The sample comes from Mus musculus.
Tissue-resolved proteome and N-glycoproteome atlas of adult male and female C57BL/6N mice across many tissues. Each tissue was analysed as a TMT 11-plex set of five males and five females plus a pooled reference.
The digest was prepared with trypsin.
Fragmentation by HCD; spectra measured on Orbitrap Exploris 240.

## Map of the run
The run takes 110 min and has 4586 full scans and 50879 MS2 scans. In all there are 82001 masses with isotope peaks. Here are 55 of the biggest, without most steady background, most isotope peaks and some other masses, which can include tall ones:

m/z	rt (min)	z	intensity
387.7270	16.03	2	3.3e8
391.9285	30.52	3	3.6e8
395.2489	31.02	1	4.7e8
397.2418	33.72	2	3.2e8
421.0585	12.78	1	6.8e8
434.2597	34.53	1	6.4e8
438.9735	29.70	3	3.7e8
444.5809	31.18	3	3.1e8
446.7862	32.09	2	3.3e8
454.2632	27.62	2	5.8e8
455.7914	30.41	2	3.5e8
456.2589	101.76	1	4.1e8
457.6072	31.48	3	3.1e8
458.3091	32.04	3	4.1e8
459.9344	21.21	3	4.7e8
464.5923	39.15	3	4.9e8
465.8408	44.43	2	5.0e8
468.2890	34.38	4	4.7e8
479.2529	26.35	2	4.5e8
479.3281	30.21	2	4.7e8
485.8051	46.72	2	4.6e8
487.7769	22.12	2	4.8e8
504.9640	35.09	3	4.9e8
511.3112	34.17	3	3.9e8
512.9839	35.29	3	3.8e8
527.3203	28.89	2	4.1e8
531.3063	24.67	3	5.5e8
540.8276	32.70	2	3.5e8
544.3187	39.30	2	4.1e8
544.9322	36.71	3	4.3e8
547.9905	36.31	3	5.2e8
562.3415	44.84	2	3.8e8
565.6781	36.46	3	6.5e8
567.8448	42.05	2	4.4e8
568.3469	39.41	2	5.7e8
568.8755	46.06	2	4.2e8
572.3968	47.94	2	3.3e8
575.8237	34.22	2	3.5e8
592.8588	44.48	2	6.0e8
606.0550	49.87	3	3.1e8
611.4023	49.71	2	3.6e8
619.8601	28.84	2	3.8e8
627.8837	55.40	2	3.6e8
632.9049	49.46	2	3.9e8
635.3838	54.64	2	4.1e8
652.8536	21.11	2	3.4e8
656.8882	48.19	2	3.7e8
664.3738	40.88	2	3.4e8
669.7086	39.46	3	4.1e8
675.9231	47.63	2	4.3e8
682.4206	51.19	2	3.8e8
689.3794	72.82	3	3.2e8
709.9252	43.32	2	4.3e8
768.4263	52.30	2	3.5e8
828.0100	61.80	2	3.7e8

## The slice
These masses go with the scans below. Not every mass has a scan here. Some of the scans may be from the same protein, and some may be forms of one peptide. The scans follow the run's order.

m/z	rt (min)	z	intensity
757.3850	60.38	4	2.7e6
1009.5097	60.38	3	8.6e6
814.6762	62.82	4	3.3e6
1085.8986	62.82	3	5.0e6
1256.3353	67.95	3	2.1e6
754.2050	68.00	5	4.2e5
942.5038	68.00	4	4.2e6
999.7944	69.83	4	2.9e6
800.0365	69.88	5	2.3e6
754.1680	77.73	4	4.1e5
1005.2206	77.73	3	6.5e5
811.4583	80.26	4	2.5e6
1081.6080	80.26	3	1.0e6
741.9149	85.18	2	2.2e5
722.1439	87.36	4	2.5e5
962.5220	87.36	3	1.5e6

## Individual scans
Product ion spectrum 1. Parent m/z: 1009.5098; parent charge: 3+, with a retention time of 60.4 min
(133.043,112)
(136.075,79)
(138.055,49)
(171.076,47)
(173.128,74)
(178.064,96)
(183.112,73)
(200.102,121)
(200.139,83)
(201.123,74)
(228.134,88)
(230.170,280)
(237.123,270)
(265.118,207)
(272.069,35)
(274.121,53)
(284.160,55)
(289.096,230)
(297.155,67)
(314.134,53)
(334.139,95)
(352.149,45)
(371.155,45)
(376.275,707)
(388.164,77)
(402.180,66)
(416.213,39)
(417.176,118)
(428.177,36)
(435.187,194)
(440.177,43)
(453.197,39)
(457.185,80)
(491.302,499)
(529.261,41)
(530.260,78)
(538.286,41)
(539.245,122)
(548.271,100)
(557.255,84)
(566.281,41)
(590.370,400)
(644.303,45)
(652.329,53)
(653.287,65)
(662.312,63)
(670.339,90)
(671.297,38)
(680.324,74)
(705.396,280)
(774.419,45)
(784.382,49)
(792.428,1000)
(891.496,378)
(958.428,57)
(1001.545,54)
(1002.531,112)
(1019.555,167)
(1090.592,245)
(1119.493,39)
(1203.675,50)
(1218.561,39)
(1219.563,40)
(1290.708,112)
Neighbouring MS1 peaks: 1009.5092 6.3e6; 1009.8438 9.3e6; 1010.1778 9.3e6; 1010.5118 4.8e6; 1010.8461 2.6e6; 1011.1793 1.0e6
Likeliest peptide: TYSTINPTDGSVIC[+57.0215]QVSLAQVSDVDK[+229.1629] (99%)
Labelled peaks:
133.043 → Imm-C(cam)
136.075 → Imm-Y
173.128 → SL-CO internal
183.112 → SL-H2O internal
200.102 → AQ internal
200.139 → IN-CO internal
201.123 → SL internal
228.134 → IN internal
230.170 → tag ion
237.123 → a2
265.118 → b2
274.121 → IC[+57.0215] internal
289.096 → C[+57.0215]Q internal
314.134 → PTD internal
334.139 → b3-H2O
352.149 → b3
371.155 → PTDG internal
376.275 → y1
388.164 → C[+57.0215]QV internal
402.180 → IC[+57.0215]Q internal
416.213 → STIN internal
428.177 → NPTD internal
435.187 → b4-H2O
453.197 → b4
491.302 → y2
538.286 → a5
548.271 → b5-H2O
557.255 → PTDGSV internal
566.281 → b5
590.370 → y3
652.329 → a6
662.312 → b6-H2O
680.324 → b6
705.396 → y4
774.419 → y5-H2O
792.428 → y5
891.496 → y6
1001.545 → y7-H2O
1002.531 → y7-NH3
1019.555 → y7
1090.592 → y8
1119.493 → b11-H2O
1203.675 → y9
1218.561 → b12-H2O
1219.563 → b12-H2O isotope
1290.708 → y10

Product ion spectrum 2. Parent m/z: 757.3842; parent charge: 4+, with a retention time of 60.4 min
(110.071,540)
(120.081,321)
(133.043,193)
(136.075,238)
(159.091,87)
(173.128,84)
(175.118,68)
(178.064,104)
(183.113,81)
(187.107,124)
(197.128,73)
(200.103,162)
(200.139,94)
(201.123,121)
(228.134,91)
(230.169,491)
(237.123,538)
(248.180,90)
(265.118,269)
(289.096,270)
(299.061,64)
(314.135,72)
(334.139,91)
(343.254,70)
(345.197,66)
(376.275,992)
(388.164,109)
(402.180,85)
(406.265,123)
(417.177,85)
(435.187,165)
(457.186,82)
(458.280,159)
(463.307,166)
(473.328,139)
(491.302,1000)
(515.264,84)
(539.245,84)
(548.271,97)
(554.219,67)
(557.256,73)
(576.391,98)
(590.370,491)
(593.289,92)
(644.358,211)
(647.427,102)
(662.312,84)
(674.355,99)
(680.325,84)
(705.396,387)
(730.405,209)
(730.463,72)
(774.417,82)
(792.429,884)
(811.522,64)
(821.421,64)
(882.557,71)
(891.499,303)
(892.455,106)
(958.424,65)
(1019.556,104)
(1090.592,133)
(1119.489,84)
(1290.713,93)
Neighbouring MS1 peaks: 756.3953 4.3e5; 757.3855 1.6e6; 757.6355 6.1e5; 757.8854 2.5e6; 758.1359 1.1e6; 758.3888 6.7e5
The same neutral mass as scan 1, in a different charge state and at about the same time. The peaks in common include that scan's y2, y3, y4, y5, y6, y7, y8 and y10.
Likeliest peptide: TYSTINPTDGSVIC[+57.0215]QVSLAQVSDVDK[+229.1629] (90%)
Labelled peaks:
133.043 → Imm-C(cam)
136.075 → Imm-Y
173.128 → SL-CO internal
183.113 → SL-H2O internal
187.107 → SV internal
200.103 → AQ internal
200.139 → IN-CO internal
201.123 → SL internal
228.134 → IN internal
230.169 → tag ion
237.123 → a2
265.118 → b2
289.096 → C[+57.0215]Q internal
314.135 → PTD internal
334.139 → b3-H2O
376.275 → y1
388.164 → C[+57.0215]QV internal
402.180 → IC[+57.0215]Q internal
435.187 → b4-H2O
491.302 → y2
548.271 → b5-H2O
557.256 → PTDGSV internal
590.370 → y3
662.312 → b6-H2O
680.325 → b6
705.396 → y4
774.417 → y5-H2O
792.429 → y5
891.499 → y6
1019.556 → y7
1090.592 → y8
1119.489 → b11-H2O
1290.713 → y10

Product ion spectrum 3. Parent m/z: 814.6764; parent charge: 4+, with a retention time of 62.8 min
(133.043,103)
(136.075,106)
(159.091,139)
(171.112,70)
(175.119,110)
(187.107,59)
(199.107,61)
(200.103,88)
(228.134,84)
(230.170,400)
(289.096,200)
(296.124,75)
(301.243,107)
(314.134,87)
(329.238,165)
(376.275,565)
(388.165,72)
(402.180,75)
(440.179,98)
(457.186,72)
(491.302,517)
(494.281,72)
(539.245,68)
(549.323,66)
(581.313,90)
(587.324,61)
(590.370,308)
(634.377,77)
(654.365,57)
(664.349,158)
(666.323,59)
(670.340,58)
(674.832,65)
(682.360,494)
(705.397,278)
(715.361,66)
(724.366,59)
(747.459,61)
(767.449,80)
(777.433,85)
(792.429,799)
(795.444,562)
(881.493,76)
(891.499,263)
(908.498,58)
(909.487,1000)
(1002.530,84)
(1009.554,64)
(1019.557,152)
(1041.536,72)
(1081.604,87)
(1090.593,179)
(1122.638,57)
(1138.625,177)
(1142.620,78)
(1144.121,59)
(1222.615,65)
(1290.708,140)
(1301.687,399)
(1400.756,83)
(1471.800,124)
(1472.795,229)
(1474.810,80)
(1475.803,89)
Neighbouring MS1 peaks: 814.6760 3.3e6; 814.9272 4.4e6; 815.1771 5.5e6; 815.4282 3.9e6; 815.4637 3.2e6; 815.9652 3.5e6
Compared with scan 2, this peptide measures about 229.17 Da heavier. Recurring here: scan 2's y2, y3, y4, y5, y6, y7, y8 and y10. Moved by the same mass: that scan's b2 to 494.281, b6 to 909.487.
Likeliest peptide: [+229.1629]-TYSTINPTDGSVIC[+57.0215]QVSLAQVSDVDK[+229.1629] (99%)
Labelled peaks:
133.043 → Imm-C(cam)
136.075 → Imm-Y
171.112 → PT-CO internal
187.107 → SV internal
199.107 → PT internal
200.103 → AQ internal
228.134 → IN internal
230.170 → tag ion
289.096 → C[+57.0215]Q internal
296.124 → PTD-H2O internal
314.134 → PTD internal
376.275 → y1
388.165 → C[+57.0215]QV internal
402.180 → IC[+57.0215]Q internal
491.302 → y2
494.281 → b2
581.313 → b3
590.370 → y3
654.365 → a4
664.349 → b4-H2O
682.360 → b4
705.397 → y4
767.449 → a5
777.433 → b5-H2O
792.429 → y5
795.444 → b5
881.493 → a6
891.499 → y6
909.487 → b6
1002.530 → y7-NH3
1019.557 → y7
1090.593 → y8
1222.615 → b9
1290.708 → y10
Likely co-fragmented peptide: [+229.1629]-VYGPVYTLYLGR/2 at m/z 815.46, with y1 175.119, b3 549.323, b7 1009.554, y9 1081.604, b8 1122.638, y10 1138.625, y11 1301.687

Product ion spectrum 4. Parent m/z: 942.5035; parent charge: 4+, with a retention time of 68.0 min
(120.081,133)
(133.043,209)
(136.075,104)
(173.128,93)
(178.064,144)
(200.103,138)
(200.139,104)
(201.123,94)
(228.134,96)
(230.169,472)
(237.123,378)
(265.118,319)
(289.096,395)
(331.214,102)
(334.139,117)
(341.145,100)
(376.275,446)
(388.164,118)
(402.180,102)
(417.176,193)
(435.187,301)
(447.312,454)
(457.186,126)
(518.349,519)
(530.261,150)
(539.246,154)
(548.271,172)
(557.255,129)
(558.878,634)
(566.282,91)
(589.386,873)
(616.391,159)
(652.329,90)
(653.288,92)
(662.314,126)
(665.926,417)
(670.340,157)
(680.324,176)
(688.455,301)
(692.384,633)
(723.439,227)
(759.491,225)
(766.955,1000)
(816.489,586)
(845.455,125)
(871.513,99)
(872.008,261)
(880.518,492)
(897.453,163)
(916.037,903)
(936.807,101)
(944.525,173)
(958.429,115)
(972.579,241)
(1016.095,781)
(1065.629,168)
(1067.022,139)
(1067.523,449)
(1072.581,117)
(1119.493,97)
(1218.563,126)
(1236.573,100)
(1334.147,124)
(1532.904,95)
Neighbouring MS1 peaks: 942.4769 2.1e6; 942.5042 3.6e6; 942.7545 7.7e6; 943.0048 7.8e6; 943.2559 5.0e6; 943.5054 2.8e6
Relative to scan 2, this peptide measures about 740.48 Da heavier. Recurring here: scan 2's b2, b6 and y1. Moved by the same mass: that scan's y5 to 1532.904 (y11 here).
Likeliest peptide: TYSTINPTDGSVIC[+57.0215]QVSLAQVSDVDK[+229.1629]AVAAAK[+229.1629] (99%)
Labelled peaks:
133.043 → Imm-C(cam)
136.075 → Imm-Y
173.128 → SL-CO internal
200.103 → AQ internal
200.139 → IN-CO internal
201.123 → SL internal
228.134 → IN internal
230.169 → tag ion
237.123 → a2
265.118 → b2
289.096 → C[+57.0215]Q internal
334.139 → b3-H2O
376.275 → y1
388.164 → C[+57.0215]QV internal
402.180 → IC[+57.0215]Q internal
435.187 → b4-H2O
447.312 → y2
518.349 → y3
548.271 → b5-H2O
557.255 → PTDGSV internal
558.878 → y7++
566.282 → b5
589.386 → y4
616.391 → y8++
652.329 → a6
662.314 → b6-H2O
665.926 → y9++
680.324 → b6
688.455 → y5
723.439 → y10++
759.491 → y6
766.955 → y11++
816.489 → y12++
871.513 → y13-H2O++
872.008 → y13-NH3++
880.518 → y13++
916.037 → y14++
972.579 → y15++
1016.095 → y16++
1065.629 → y17++
1119.493 → b11-H2O
1218.563 → b12-H2O
1236.573 → b12
1532.904 → y11

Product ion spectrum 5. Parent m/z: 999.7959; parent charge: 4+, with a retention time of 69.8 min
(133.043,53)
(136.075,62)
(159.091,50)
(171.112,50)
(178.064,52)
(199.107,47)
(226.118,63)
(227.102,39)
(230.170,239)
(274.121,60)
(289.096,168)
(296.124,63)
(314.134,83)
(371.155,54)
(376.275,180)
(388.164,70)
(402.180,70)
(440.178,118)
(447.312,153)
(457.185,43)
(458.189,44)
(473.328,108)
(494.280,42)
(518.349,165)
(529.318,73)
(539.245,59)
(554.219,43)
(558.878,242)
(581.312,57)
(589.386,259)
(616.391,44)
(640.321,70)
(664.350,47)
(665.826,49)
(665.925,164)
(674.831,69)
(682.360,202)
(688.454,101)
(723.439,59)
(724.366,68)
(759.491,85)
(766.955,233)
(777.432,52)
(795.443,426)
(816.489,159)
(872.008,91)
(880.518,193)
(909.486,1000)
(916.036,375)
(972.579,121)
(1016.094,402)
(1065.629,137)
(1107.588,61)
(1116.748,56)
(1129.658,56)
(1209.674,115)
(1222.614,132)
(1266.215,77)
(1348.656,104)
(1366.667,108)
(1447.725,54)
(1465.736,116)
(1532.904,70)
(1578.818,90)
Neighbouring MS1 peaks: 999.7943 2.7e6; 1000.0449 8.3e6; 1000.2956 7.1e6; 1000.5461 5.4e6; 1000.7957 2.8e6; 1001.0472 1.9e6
Relative to scan 4, the neutral mass is about 229.17 Da heavier. Shared peaks include that scan's y11, y11++, y12++, y13++, y14++, y15++, y16++ and y17++. Moved by the same mass: that scan's b2 to 494.280, b5 to 795.443, b6 to 909.486, b12 to 1465.736.
Likeliest peptide: [+229.1629]-TYSTINPTDGSVIC[+57.0215]QVSLAQVSDVDK[+229.1629]AVAAAK[+229.1629] (99%)
Labelled peaks:
133.043 → Imm-C(cam)
136.075 → Imm-Y
171.112 → AV internal
199.107 → PT internal
230.170 → tag ion
274.121 → IC[+57.0215] internal
289.096 → C[+57.0215]Q internal
296.124 → PTD-H2O internal
314.134 → PTD internal
371.155 → PTDG internal
376.275 → y1
388.164 → C[+57.0215]QV internal
402.180 → IC[+57.0215]Q internal
447.312 → y2
458.189 → PTDGS internal
494.280 → b2
518.349 → y3
558.878 → y7++
581.312 → b3
589.386 → y4
616.391 → y8++
664.350 → b4-H2O
665.925 → y9++
682.360 → b4
688.454 → y5
723.439 → y10++
759.491 → y6
766.955 → y11++
777.432 → b5-H2O
795.443 → b5
816.489 → y12++
872.008 → y13-NH3++
880.518 → y13++
909.486 → b6
916.036 → y14++
972.579 → y15++
1016.094 → y16++
1065.629 → y17++
1107.588 → b8
1116.748 → y7
1129.658 → y18++
1209.674 → y19++
1222.614 → b9
1266.215 → y20++
1348.656 → b11-H2O
1366.667 → b11
1447.725 → b12-H2O
1465.736 → b12
1532.904 → y11
1578.818 → b13

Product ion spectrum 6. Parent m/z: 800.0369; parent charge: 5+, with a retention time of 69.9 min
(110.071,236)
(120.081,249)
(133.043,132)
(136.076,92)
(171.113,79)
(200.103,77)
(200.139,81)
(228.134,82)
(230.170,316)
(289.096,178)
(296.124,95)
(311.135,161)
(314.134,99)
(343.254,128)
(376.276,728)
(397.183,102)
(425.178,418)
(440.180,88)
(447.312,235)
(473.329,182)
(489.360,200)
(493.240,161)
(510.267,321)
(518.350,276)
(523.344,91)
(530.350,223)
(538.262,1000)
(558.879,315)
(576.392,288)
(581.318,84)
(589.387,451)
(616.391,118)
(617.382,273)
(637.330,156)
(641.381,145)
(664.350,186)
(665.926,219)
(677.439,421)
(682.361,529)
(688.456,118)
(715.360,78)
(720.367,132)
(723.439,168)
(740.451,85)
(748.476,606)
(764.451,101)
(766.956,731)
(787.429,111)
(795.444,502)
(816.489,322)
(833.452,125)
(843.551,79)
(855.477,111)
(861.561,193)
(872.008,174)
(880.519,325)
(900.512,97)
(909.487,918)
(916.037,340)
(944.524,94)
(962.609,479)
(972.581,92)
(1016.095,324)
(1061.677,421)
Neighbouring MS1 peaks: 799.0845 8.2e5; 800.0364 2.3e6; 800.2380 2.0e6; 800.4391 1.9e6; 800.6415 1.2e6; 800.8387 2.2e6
The same neutral mass as scan 5, at another charge and at about the same time. Shared peaks include scan 5's y9++, y10++, y11++, y12++, y13++, y14++, y15++ and y16++.
Likeliest peptide: [+229.1629]-TYSTINPTDGSVIC[+57.0215]QVSLAQVSDVDK[+229.1629]AVAAAK[+229.1629] (99%)
Labelled peaks:
133.043 → Imm-C(cam)
136.076 → Imm-Y
171.113 → AV internal
200.103 → AQ internal
200.139 → IN-CO internal
228.134 → IN internal
230.170 → tag ion
289.096 → C[+57.0215]Q internal
296.124 → PTD-H2O internal
314.134 → PTD internal
376.276 → y1
447.312 → y2
518.350 → y3
558.879 → y7++
581.318 → b3
589.387 → y4
616.391 → y8++
664.350 → b4-H2O
665.926 → y9++
682.361 → b4
688.456 → y5
723.439 → y10++
766.956 → y11++
795.444 → b5
816.489 → y12++
872.008 → y13-NH3++
880.519 → y13++
909.487 → b6
916.037 → y14++
972.581 → y15++
1016.095 → y16++

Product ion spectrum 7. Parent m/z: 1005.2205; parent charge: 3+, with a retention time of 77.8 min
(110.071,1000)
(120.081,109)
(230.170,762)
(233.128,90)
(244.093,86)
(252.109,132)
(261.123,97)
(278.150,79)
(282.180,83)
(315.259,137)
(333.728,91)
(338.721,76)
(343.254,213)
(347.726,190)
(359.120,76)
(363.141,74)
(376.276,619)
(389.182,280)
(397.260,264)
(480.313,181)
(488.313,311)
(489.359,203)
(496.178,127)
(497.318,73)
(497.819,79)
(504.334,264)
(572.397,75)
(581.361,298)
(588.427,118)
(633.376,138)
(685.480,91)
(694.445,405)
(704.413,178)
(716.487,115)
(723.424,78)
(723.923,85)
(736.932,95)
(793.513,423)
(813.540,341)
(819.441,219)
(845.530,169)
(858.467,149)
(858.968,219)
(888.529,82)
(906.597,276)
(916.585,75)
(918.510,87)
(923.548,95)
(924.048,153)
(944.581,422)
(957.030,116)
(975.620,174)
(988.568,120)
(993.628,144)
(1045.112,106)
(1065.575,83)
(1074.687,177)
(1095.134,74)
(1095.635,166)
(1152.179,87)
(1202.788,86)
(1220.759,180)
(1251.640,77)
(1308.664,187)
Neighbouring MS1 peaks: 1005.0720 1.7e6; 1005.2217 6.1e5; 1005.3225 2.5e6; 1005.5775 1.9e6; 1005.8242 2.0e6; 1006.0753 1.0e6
Likeliest peptide: K[+229.1629]LTLQMPYQLFIGGEFVDAEGAK[+229.1629] (85%); else [+229.1629]-KLTLQMPYQLFIGGEFVDAEGAK[+229.1629] (10%)
Labelled peaks, assuming the first:
120.081 → Imm-F
230.170 → tag ion
244.093 → GGE internal
376.276 → y1
389.182 → PYQ internal
504.334 → y3
572.397 → b3
633.376 → y4
685.480 → b4
704.413 → y5
723.424 → b10++
723.923 → b10++ isotope
813.540 → b5
819.441 → y6
916.585 → a6
918.510 → y7
944.581 → b6
1065.575 → y8
1251.640 → y10
1308.664 → y11

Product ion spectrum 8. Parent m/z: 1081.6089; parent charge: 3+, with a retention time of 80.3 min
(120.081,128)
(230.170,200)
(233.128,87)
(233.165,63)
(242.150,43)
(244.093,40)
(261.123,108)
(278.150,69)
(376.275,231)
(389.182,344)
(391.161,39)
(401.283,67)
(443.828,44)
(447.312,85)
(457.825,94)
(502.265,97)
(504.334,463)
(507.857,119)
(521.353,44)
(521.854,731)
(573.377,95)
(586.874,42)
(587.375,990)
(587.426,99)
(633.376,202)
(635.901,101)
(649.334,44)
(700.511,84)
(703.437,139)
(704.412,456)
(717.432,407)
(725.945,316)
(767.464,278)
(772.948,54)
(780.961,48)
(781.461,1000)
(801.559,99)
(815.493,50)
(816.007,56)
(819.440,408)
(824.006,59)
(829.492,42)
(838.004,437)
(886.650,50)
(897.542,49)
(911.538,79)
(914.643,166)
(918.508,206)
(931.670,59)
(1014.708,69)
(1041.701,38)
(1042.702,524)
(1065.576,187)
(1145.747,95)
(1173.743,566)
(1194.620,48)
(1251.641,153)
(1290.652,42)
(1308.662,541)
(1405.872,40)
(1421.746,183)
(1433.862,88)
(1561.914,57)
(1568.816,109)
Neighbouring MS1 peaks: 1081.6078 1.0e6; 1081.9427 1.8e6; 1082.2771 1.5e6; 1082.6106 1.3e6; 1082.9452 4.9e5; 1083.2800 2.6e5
Compared with scan 7, this peptide measures about 229.17 Da heavier. Shared peaks include that scan's y3, y4, y5, y6, y7, y8, y10 and y11. Moved by the same mass, divided by the ion's charge: scan 7's b3 to 801.559, b4 to 914.643, b5 to 1042.702, b6 to 1173.743, b10++ to 838.004.
Likeliest peptide: [+229.1629]-K[+229.1629]LTLQMPYQLFIGGEFVDAEGAK[+229.1629] (99%)
Labelled peaks:
120.081 → Imm-F
230.170 → tag ion
233.128 → PY-CO internal
242.150 → LQ internal
244.093 → GGE internal
261.123 → PY internal
376.275 → y1
389.182 → PYQ internal
391.161 → GGEF internal
401.283 → b3++
447.312 → y2
457.825 → b4++
502.265 → PYQL internal
504.334 → y3
521.854 → b5++
587.375 → b6++
587.426 → b1
633.376 → y4
635.901 → b7++
649.334 → PYQLF internal
700.511 → b2
704.412 → y5
717.432 → b8++
772.948 → b9-NH3++
781.461 → b9++
801.559 → b3
819.440 → y6
829.492 → b10-NH3++
838.004 → b10++
886.650 → a4
911.538 → b11++
914.643 → b4
918.508 → y7
1014.708 → a5
1042.702 → b5
1065.576 → y8
1145.747 → a6
1173.743 → b6
1194.620 → y9
1251.641 → y10
1290.652 → y11-H2O
1308.662 → y11
1405.872 → a8
1421.746 → y12
1433.862 → b8
1561.914 → b9
1568.816 → y13

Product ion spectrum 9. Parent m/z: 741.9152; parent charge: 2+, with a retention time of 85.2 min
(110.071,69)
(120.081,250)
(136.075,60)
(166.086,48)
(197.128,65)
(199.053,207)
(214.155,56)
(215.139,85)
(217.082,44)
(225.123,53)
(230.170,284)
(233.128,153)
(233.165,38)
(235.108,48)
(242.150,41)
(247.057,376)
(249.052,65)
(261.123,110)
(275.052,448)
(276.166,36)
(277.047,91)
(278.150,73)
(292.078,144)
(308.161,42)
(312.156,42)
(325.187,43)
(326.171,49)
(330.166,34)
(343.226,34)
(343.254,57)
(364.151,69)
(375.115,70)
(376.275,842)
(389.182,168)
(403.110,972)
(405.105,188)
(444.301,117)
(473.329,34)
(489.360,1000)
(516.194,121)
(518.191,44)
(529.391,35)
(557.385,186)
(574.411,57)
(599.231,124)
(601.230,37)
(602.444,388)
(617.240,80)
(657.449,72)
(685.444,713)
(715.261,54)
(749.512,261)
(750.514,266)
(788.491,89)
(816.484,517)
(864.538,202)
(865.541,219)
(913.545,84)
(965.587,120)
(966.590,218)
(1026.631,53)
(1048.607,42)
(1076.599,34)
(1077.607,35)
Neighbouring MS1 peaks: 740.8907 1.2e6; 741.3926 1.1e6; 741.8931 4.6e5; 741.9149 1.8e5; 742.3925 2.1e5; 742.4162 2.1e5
Likeliest peptide: [+229.1629]-LTLQMPYQLF (99%)
Labelled peaks:
120.081 → Imm-F
136.075 → Imm-Y
166.086 → y1
230.170 → tag ion
343.254 → b1
444.301 → b2
529.391 → a3
557.385 → b3
657.449 → a4
685.444 → b4
788.491 → a5
816.484 → b5
913.545 → b6
1048.607 → a7
1076.599 → b7
1077.607 → b7 isotope

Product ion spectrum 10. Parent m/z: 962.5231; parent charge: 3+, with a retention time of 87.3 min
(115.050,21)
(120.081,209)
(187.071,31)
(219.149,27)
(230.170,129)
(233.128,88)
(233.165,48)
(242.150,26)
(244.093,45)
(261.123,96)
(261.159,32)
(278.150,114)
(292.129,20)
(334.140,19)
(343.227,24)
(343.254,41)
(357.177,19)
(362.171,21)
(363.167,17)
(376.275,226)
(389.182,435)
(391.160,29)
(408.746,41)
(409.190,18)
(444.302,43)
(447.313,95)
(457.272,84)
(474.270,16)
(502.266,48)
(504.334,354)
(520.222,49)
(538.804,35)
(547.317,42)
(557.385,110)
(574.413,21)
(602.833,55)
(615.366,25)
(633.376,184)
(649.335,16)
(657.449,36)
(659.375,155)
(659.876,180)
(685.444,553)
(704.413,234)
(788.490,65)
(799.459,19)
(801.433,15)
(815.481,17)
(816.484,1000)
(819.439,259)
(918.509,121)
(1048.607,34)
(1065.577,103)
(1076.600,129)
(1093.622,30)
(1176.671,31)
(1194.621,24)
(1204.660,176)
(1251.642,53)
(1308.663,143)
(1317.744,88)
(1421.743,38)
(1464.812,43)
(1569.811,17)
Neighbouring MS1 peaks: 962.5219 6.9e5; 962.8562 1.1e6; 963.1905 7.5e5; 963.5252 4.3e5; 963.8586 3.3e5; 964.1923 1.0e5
Against scan 7, the neutral mass is about 128.09 Da lighter. The peaks in common include scan 7's y3, y4, y5, y6, y7, y8, y10 and y11. Moved by the same mass: scan 7's b3 to 444.302 (b2 here), b4 to 557.385 (b3 here), b5 to 685.444 (b4 here), b6 to 816.484 (b5 here).
Likeliest peptide: [+229.1629]-LTLQMPYQLFIGGEFVDAEGAK[+229.1629] (99%)
Labelled peaks:
115.050 → GG internal
120.081 → Imm-F
187.071 → GE internal
230.170 → tag ion
233.128 → PY-CO internal
233.165 → LF-CO internal
242.150 → LQ internal
244.093 → GGE internal
261.123 → PY internal
261.159 → LF internal
292.129 → YQ internal
334.140 → GEF internal
343.254 → b1
357.177 → IGGE internal
362.171 → FVD internal
376.275 → y1
389.182 → PYQ internal
391.160 → GGEF internal
444.302 → b2
447.313 → y2
502.266 → PYQL internal
504.334 → y3
520.222 → QMPY internal
557.385 → b3
615.366 → y4-H2O
633.376 → y4
649.335 → PYQLF internal
657.449 → a4
685.444 → b4
704.413 → y5
788.490 → a5
799.459 → b5-NH3
801.433 → y6-H2O
816.484 → b5
819.439 → y6
918.509 → y7
1048.607 → a7
1065.577 → y8
1076.600 → b7
1176.671 → a8
1194.621 → y9
1204.660 → b8
1251.642 → y10
1308.663 → y11
1317.744 → b9
1421.743 → y12
1464.812 → b10

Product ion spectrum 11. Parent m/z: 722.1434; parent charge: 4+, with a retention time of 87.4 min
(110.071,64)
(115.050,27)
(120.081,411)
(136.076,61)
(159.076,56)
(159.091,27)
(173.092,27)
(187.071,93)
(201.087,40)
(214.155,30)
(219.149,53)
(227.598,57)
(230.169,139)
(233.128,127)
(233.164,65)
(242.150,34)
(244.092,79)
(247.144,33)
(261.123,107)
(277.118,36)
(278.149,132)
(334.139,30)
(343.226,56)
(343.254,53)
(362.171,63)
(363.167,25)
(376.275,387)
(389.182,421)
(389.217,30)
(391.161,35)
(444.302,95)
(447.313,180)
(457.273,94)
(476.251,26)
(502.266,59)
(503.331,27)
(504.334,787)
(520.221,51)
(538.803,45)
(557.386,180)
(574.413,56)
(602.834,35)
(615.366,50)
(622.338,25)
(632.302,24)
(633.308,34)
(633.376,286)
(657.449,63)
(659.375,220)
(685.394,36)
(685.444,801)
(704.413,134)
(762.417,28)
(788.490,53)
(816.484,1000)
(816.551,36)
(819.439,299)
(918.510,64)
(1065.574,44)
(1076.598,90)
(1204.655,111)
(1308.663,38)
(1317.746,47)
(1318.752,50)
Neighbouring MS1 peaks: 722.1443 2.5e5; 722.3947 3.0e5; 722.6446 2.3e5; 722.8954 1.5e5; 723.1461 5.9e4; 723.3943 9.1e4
The same neutral mass as scan 10, at another charge and at about the same time. Shared peaks include that scan's y2, y3, y4, y5, y6, y7, y8 and y11.
Likeliest peptide: [+229.1629]-LTLQMPYQLFIGGEFVDAEGAK[+229.1629] (99%)
Labelled peaks:
115.050 → GG internal
120.081 → Imm-F
136.076 → Imm-Y
159.076 → GE-CO internal
173.092 → AE-CO internal
187.071 → GE internal
201.087 → AE internal
214.155 → LQ-CO internal
219.149 → FV-CO internal
230.169 → tag ion
233.128 → PY-CO internal
242.150 → LQ internal
244.092 → GGE internal
247.144 → FV internal
261.123 → PY internal
277.118 → EF internal
334.139 → GEF internal
343.254 → b1
362.171 → FVD internal
376.275 → y1
389.182 → PYQ internal
389.217 → QLF internal
391.161 → GGEF internal
444.302 → b2
447.313 → y2
502.266 → PYQL internal
504.334 → y3
520.221 → QMPY internal
557.386 → b3
615.366 → y4-H2O
633.376 → y4
657.449 → a4
685.444 → b4
704.413 → y5
762.417 → PYQLFI internal
788.490 → a5
816.484 → b5
819.439 → y6
918.510 → y7
1065.574 → y8
1076.598 → b7
1204.655 → b8
1308.663 → y11
1317.746 → b9
1318.752 → b9 isotope

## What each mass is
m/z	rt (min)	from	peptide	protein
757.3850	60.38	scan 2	TYSTINPTDGSVIC[+57.0215]QVSLAQVSDVDK[+229.1629]	Aldh1l1
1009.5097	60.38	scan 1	TYSTINPTDGSVIC[+57.0215]QVSLAQVSDVDK[+229.1629]	Aldh1l1
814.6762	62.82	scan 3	[+229.1629]-TYSTINPTDGSVIC[+57.0215]QVSLAQVSDVDK[+229.1629]	Aldh1l1
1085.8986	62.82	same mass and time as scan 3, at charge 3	[+229.1629]-TYSTINPTDGSVIC[+57.0215]QVSLAQVSDVDK[+229.1629]	Aldh1l1
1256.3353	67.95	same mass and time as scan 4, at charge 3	TYSTINPTDGSVIC[+57.0215]QVSLAQVSDVDK[+229.1629]AVAAAK[+229.1629]	Aldh1l1
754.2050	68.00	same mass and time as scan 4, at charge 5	TYSTINPTDGSVIC[+57.0215]QVSLAQVSDVDK[+229.1629]AVAAAK[+229.1629]	Aldh1l1
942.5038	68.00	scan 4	TYSTINPTDGSVIC[+57.0215]QVSLAQVSDVDK[+229.1629]AVAAAK[+229.1629]	Aldh1l1
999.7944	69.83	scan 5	[+229.1629]-TYSTINPTDGSVIC[+57.0215]QVSLAQVSDVDK[+229.1629]AVAAAK[+229.1629]	Aldh1l1
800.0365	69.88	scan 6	[+229.1629]-TYSTINPTDGSVIC[+57.0215]QVSLAQVSDVDK[+229.1629]AVAAAK[+229.1629]	Aldh1l1
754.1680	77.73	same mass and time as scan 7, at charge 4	K[+229.1629]LTLQMPYQLFIGGEFVDAEGAK[+229.1629] (site uncertain)	Aldh1l1
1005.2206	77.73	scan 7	K[+229.1629]LTLQMPYQLFIGGEFVDAEGAK[+229.1629] (site uncertain)	Aldh1l1
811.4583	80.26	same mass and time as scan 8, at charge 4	[+229.1629]-K[+229.1629]LTLQMPYQLFIGGEFVDAEGAK[+229.1629]	Aldh1l1
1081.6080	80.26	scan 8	[+229.1629]-K[+229.1629]LTLQMPYQLFIGGEFVDAEGAK[+229.1629]	Aldh1l1
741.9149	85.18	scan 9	[+229.1629]-LTLQMPYQLF	Aldh1l1
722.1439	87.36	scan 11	[+229.1629]-LTLQMPYQLFIGGEFVDAEGAK[+229.1629]	Aldh1l1
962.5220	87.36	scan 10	[+229.1629]-LTLQMPYQLFIGGEFVDAEGAK[+229.1629]	Aldh1l1

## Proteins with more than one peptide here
- Scans 1, 2, 3, 4, 5, 6, 7, 8, 9, 10 and 11: 5 peptides of Cytosolic 10-formyltetrahydrofolate dehydrogenase (Aldh1l1, Q8R0Y6). These scans cover residues 415-469 of its 902 residues.